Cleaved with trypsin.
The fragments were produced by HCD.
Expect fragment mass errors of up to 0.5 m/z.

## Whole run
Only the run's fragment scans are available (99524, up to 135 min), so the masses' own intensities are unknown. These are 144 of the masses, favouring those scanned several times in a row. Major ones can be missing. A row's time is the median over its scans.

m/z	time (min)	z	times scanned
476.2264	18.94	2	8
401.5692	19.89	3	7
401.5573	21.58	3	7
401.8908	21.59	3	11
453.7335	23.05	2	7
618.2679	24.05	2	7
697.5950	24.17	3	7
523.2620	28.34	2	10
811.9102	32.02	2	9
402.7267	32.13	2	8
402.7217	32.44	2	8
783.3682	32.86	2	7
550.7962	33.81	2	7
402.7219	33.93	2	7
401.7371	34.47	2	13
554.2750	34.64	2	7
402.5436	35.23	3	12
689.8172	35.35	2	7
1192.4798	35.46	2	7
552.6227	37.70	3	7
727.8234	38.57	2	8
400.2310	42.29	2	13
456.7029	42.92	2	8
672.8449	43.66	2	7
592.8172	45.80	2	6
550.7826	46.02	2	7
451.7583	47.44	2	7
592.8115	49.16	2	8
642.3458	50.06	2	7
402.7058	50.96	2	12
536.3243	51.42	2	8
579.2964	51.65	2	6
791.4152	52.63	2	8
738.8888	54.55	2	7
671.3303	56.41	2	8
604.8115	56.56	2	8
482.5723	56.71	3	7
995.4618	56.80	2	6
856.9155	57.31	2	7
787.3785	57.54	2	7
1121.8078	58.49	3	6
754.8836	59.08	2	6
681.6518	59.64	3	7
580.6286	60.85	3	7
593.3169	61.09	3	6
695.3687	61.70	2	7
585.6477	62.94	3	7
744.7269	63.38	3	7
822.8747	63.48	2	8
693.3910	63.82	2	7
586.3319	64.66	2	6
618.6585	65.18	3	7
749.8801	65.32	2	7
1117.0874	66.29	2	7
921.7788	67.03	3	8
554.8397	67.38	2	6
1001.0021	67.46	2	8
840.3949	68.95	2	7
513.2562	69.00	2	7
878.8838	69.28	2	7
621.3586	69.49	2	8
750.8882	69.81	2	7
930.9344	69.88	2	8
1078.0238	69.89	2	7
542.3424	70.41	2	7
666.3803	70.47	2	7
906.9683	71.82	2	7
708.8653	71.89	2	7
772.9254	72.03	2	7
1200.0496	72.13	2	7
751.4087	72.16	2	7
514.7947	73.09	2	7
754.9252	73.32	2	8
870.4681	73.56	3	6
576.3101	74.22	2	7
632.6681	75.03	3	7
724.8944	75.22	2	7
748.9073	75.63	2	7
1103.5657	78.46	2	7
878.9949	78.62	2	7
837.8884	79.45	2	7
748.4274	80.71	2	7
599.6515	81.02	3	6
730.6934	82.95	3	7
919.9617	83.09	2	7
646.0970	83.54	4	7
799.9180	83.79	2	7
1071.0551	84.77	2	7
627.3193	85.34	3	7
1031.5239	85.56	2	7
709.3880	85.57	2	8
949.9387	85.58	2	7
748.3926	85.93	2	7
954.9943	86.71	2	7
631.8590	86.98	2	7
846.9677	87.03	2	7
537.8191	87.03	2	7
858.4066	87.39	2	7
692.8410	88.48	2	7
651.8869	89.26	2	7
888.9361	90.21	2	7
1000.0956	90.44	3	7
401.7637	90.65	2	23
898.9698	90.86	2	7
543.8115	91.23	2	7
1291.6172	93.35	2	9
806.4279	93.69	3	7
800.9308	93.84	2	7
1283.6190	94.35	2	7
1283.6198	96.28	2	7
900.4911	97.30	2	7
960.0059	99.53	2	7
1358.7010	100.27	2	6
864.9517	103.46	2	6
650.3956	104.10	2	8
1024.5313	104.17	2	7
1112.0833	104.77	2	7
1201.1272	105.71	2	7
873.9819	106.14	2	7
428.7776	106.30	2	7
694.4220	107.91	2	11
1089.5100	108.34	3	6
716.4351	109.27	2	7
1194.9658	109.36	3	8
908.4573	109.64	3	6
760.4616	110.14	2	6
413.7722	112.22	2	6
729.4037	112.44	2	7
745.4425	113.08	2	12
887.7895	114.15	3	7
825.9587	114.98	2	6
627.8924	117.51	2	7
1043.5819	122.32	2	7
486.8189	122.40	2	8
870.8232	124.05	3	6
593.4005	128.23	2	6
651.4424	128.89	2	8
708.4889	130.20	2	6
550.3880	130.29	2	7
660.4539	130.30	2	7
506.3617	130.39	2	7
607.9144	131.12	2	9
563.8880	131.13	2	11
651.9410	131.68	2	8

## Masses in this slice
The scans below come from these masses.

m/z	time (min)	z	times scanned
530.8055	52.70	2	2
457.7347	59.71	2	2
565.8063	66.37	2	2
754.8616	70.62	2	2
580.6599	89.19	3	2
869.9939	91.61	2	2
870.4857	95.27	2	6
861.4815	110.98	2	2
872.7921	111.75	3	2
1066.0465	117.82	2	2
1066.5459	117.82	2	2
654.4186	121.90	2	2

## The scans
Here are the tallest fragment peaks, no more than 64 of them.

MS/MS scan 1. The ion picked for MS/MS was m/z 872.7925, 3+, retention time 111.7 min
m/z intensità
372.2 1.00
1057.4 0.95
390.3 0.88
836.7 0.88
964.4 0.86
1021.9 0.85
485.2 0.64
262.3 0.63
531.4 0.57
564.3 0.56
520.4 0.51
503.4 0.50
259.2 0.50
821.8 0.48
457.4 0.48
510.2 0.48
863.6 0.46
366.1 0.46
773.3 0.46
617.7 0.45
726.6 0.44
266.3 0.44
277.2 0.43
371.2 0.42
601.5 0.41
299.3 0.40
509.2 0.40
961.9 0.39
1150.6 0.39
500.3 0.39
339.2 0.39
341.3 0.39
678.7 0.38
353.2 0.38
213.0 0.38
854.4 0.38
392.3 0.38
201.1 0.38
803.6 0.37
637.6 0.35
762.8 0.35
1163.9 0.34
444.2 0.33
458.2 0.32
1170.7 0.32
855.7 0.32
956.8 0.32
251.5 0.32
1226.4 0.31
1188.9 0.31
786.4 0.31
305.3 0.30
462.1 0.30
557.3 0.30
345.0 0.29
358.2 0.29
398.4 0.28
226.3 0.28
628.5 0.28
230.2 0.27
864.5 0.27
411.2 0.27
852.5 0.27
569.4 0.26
What each peak is:
305.3 → y3+
392.3 → y4+
520.4 → y5+
961.9 → y10+
1188.9 → y12+
773.3 → y15++
821.8 → y16++
964.4 → y19++
1021.9 → y20++
1057.4 → y21++
277.2 → b2+
390.3 → b3+
503.4 → b4+
230.2 → y2-H2O+
557.3 → b5-NH3+
Suggested sequence: EM[Oxidation]LIADGIDPNELLNSLAAVKSGTK via the M+1 peak [0.95]

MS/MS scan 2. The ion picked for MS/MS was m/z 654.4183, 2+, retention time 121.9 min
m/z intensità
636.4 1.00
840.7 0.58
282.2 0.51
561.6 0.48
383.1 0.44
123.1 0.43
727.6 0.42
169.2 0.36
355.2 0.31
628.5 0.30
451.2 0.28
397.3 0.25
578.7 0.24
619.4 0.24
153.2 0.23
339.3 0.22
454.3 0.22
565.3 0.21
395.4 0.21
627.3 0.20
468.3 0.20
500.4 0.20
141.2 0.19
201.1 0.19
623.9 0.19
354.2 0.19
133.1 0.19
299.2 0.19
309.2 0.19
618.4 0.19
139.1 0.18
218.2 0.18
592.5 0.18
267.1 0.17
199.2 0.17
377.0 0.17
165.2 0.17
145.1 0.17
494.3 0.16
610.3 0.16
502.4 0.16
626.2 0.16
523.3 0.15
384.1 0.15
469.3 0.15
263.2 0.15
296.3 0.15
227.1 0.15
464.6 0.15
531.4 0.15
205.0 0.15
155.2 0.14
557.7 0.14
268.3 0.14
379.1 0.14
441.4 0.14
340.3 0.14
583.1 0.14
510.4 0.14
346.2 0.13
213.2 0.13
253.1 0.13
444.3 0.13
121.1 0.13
What each peak is:
218.2 → y2+
444.3 → y4+
628.5 → y6+
727.6 → y7+
840.7 → y8+
561.6 → y11++
355.2 → b4+
468.3 → b5+
169.2 → b2-H2O+
Suggested sequence: ADPALLVLALIAK [0.99]

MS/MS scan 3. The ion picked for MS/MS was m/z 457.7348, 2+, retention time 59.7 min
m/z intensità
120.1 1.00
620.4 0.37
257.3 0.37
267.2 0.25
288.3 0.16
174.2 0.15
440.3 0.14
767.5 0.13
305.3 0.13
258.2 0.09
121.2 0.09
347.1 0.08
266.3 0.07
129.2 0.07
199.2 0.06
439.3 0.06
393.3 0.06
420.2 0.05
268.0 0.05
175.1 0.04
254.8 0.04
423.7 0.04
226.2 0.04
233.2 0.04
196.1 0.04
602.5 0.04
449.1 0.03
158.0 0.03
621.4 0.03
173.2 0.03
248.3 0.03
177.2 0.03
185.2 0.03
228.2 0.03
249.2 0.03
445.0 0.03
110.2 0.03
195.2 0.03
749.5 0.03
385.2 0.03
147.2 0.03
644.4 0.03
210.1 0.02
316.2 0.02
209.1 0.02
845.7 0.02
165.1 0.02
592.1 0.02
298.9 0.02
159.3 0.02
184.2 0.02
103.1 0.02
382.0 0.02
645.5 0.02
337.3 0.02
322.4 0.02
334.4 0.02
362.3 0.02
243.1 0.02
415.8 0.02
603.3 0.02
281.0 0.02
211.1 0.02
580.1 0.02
What each peak is:
147.2 → y1+
248.3 → y2+
305.3 → y3+
420.2 → y4+
620.4 → y6+
767.5 → y7+
129.2 → y1-H2O+
288.3 → y3-NH3+
749.5 → y7-H2O+
267.2 → a2+
621.4 → y6+ M+1
Suggested sequence: FFSIDGTK [0.98]

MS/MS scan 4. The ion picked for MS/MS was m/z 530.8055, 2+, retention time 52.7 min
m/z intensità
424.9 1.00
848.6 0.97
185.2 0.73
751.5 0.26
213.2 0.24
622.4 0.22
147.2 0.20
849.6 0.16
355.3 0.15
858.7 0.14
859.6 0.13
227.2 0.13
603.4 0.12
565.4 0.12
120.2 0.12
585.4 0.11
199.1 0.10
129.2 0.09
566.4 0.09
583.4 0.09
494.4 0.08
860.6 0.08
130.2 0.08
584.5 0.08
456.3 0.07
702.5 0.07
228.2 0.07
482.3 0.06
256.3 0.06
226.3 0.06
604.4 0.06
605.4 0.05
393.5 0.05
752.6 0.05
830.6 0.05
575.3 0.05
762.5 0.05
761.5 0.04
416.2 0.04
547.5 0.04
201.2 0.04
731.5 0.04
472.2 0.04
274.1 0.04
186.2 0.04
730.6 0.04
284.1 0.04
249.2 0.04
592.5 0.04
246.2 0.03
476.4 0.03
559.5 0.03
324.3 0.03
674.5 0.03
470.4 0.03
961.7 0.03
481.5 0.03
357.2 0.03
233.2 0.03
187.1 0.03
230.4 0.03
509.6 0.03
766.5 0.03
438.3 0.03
What each peak is:
147.2 → y1+
246.2 → y2+
494.4 → y4+
622.4 → y5+
751.5 → y6+
848.6 → y7+
424.9 → y7++
961.7 → y8+
481.5 → y8++
213.2 → b2+
129.2 → y1-H2O+
476.4 → y4-H2O+
830.6 → y7-H2O+
185.2 → a2+
120.2 → immonium F
752.6 → y6+ M+1
849.6 → y7+ M+1
Suggested sequence: VLPEQTFVK [0.99]

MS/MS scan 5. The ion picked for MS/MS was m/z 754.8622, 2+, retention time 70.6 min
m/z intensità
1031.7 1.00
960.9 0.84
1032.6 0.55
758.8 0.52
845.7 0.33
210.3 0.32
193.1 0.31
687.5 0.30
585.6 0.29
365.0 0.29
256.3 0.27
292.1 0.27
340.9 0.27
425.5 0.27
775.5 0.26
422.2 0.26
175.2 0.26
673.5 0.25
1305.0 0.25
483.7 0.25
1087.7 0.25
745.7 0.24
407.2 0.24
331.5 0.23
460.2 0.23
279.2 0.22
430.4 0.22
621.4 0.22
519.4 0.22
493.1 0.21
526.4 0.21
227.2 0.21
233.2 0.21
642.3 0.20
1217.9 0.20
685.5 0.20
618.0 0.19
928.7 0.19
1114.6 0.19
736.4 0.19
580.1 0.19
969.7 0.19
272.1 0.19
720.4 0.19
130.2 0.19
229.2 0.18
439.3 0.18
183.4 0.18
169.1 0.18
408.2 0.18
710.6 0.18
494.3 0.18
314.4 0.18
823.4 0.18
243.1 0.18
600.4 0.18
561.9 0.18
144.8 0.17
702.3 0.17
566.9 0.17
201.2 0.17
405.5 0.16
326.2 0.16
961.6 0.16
What each peak is:
175.2 → y1+
687.5 → y6+
758.8 → y7+
845.7 → y8+
960.9 → y9+
1031.7 → y10+
1217.9 → y11+
1305.0 → y12+
292.1 → b3+
460.2 → b4-H2O+
1032.6 → y10+ M+1
Suggested sequence: GM[Oxidation]SWADSASLQAIR [0.99]

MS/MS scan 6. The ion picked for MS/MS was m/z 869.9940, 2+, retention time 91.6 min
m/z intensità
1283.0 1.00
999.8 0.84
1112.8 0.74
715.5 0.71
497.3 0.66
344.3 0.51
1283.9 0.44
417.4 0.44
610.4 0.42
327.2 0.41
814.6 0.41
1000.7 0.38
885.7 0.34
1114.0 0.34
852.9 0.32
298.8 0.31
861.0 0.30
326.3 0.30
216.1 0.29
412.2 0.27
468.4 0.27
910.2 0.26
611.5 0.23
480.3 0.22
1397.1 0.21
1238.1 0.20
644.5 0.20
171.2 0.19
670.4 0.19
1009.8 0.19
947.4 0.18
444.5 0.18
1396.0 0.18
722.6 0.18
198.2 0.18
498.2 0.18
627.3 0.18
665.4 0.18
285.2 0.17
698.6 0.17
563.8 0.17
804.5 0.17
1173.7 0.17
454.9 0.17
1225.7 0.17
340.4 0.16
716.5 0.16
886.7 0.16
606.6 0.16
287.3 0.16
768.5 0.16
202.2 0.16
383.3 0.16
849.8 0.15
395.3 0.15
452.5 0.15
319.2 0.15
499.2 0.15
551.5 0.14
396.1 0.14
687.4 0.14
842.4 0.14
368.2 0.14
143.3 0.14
What each peak is:
417.4 → y4+
644.5 → y7+
715.5 → y8+
814.6 → y9+
885.7 → y10+
999.8 → y11+
1112.8 → y12+
1225.7 → y13+
1283.0 → y14+
1396.0 → y15+
216.1 → b2+
344.3 → b3+
198.2 → b2-H2O+
326.3 → b3-H2O+
497.3 → b5-NH3+
610.4 → b6-NH3+
722.6 → b7-H2O+
861.0 → p-H2O++
498.2 → b5-NH3+ M+1
716.5 → y8+ M+1
886.7 → y10+ M+1
1000.7 → y11+ M+1
1283.9 → y14+ M+1
Suggested sequence: QSQIGLINAVAGGINGVK [0.99]

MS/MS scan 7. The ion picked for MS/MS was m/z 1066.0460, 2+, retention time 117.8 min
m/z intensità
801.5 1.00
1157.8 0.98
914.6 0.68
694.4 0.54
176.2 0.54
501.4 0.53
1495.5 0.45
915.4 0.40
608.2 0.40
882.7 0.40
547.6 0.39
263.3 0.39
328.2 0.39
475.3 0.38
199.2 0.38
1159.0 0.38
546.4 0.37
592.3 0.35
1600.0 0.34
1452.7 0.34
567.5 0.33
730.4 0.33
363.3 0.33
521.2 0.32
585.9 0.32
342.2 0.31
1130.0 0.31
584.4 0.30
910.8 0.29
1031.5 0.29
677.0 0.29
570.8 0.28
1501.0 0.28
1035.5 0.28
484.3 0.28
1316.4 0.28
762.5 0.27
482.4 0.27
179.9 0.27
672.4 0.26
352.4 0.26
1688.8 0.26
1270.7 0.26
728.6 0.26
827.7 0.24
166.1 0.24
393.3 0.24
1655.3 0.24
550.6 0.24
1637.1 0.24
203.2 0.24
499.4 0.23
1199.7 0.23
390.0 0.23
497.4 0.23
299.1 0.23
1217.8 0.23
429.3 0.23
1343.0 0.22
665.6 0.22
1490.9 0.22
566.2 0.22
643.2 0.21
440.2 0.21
What each peak is:
546.4 → y5+
730.4 → y7+
801.5 → y8+
914.6 → y9+
1157.8 → y11+
1270.7 → y12+
1600.0 → y15+
199.2 → b2+
1031.5 → b10+
1217.8 → b11+
643.2 → b6-H2O+
762.5 → a7+
1159.0 → y11+ M+1
Suggested sequence: VVAM[Oxidation]DEEALGWLAALGVQSR [0.99]

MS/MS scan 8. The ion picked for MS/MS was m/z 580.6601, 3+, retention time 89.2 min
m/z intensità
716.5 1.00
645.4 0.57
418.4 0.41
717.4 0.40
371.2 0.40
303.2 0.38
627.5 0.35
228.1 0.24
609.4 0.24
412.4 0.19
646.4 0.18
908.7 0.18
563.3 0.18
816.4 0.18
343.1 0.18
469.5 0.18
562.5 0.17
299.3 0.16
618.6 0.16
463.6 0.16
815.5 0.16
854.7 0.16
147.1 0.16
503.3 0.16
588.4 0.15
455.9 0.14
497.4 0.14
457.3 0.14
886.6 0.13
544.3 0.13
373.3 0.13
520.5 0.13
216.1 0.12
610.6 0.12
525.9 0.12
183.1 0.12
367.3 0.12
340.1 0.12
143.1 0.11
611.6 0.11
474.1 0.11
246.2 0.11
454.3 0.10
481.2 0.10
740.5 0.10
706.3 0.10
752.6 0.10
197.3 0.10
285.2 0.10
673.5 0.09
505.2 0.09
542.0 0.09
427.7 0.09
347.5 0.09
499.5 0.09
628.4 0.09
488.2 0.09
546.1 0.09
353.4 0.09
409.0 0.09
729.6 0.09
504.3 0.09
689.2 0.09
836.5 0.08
What each peak is:
147.1 → y1+
246.2 → y2+
303.2 → y3+
418.4 → y4+
588.4 → y6+
645.4 → y7+
716.5 → y8+
815.5 → y9+
886.6 → y10+
216.1 → b2+
457.3 → b4+
627.5 → b6+
740.5 → b7+
463.6 → b9++
609.4 → b6-H2O+
836.5 → b8-H2O+
610.6 → b6-H2O+ M+1
628.4 → b6+ M+1
646.4 → y7+ M+1
717.4 → y8+ M+1
Suggested sequence: QSQIGLINAVAGGIN[Deamidated]GVK [0.99]

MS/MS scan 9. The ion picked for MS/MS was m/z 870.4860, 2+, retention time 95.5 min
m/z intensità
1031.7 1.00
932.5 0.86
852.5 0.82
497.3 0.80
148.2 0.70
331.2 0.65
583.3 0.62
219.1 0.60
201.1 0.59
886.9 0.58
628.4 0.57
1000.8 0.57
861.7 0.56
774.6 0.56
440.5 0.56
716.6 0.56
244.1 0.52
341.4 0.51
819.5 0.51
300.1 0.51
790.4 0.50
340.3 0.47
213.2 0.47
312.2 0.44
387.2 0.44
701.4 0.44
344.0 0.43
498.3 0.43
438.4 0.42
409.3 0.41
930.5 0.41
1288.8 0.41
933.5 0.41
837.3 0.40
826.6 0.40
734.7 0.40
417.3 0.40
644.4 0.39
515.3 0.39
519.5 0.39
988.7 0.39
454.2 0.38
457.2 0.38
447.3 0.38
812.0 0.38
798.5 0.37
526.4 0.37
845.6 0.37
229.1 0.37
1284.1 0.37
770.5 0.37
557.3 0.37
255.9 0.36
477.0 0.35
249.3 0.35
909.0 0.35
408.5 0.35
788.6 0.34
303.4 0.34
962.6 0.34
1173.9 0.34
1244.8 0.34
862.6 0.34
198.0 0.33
What each peak is:
303.4 → y3+
417.3 → y4+
644.4 → y7+
557.3 → y12++
344.0 → b3+
457.2 → b4+
198.0 → b2-H2O+
861.7 → p-H2O++
Suggested sequence: QSQIGLIN[Deamidated]AVAGGINGVK [0.25] or QSQIGLINAVAGGIN[Deamidated]GVK [0.05]
The site of the modification is ambiguous.

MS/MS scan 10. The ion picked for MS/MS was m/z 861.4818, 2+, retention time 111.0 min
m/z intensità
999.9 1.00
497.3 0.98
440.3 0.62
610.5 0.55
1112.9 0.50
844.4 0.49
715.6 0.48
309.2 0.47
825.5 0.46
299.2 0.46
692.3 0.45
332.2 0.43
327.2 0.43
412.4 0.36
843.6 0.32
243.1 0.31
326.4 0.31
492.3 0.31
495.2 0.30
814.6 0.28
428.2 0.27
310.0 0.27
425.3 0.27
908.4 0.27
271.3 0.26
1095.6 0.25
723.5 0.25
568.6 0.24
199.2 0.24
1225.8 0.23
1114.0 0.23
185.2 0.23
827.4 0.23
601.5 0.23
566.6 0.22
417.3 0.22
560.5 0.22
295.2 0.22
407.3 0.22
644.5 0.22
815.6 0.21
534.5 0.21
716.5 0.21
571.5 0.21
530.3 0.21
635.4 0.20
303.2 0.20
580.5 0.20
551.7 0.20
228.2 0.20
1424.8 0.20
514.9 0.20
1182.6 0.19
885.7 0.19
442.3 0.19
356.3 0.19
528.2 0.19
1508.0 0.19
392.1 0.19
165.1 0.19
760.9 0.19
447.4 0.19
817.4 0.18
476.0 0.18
Compared with scan 6, the neutral mass is about 17.02 Da lighter. Recurring here: scan 6's y4+, y7+, y8+, y9+, y10+, y12+ and y13+. Shifted by that mass: that scan's b2+ to 199.2, b3+ to 327.2.
What each peak is:
303.2 → y3+
417.3 → y4+
530.3 → y5+
644.5 → y7+
715.6 → y8+
814.6 → y9+
885.7 → y10+
1112.9 → y12+
1225.8 → y13+
199.2 → b2+
327.2 → b3+
440.3 → b4+
497.3 → b5+
610.5 → b6+
723.5 → b7+
228.2 → y2-H2O+
309.2 → b3-H2O+
299.2 → a3+
412.4 → a4+
716.5 → y8+ M+1
1114.0 → y12+ M+1
Suggested sequence: [Gln->pyro-Glu]-QSQIGLINAVAGGINGVK [0.99]

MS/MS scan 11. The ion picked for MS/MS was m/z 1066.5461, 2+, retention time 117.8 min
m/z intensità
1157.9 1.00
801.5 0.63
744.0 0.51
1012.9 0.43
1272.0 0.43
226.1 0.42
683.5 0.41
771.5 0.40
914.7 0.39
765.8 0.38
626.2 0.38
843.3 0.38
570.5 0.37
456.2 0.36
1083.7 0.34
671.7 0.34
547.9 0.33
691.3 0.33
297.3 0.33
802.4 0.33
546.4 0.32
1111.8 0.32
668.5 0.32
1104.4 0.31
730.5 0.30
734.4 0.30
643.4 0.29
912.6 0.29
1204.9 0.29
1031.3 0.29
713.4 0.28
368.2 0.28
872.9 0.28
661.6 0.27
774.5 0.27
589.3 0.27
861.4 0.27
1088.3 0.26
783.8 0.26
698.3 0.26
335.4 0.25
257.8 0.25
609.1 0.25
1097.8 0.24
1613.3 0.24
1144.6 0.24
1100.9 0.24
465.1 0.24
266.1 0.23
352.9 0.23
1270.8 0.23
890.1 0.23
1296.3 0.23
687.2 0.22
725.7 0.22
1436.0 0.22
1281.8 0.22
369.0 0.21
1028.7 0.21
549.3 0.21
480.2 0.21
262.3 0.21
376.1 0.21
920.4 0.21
What each peak is:
262.3 → y2+
546.4 → y5+
730.5 → y7+
801.5 → y8+
914.7 → y9+
1157.9 → y11+
1270.8 → y12+
671.7 → y13++
661.6 → b6+
861.4 → b8+
1083.7 → y10-NH3+
643.4 → b6-H2O+
802.4 → y8+ M+1
Suggested sequence: VVAM[Oxidation]DEEALGWLAALGVQSR via the M+1 peak [0.99]

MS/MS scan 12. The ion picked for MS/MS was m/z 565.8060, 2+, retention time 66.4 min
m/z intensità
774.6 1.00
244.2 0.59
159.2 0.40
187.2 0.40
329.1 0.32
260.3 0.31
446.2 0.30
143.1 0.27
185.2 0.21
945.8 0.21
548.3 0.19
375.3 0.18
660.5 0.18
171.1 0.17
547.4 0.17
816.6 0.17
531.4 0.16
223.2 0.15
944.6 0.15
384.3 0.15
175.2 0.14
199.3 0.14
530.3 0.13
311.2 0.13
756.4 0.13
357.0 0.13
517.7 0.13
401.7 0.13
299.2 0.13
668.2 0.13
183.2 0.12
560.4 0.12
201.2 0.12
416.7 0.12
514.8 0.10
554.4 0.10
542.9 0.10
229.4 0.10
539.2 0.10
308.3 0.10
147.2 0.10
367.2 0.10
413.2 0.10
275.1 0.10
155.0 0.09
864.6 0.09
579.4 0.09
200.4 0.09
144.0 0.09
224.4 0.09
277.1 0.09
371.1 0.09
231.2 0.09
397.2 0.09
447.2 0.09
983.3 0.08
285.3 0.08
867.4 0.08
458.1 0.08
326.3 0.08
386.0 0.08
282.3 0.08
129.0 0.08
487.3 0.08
What each peak is:
147.2 → y1+
260.3 → y2+
375.3 → y3+
446.2 → y4+
660.5 → y6+
774.6 → y7+
944.6 → y9+
187.2 → b2+
244.2 → b3+
756.4 → b8+
554.4 → b6-H2O+
159.2 → a2+
447.2 → y4+ M+1
Suggested sequence: DAGINTIADLK [0.99]

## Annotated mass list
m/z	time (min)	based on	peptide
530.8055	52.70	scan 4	VLPEQTFVK
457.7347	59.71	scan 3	FFSIDGTK
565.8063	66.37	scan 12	DAGINTIADLK
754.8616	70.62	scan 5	GM[Oxidation]SWADSASLQAIR
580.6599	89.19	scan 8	QSQIGLINAVAGGIN[Deamidated]GVK
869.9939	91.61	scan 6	QSQIGLINAVAGGINGVK
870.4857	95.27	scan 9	QSQIGLIN[Deamidated]AVAGGINGVK (only a guess)
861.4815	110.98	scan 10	[Gln->pyro-Glu]-QSQIGLINAVAGGINGVK
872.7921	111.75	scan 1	EM[Oxidation]LIADGIDPNELLNSLAAVKSGTK via the M+1 peak
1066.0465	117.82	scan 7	VVAM[Oxidation]DEEALGWLAALGVQSR
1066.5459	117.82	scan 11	VVAM[Oxidation]DEEALGWLAALGVQSR via the M+1 peak
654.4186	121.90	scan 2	ADPALLVLALIAK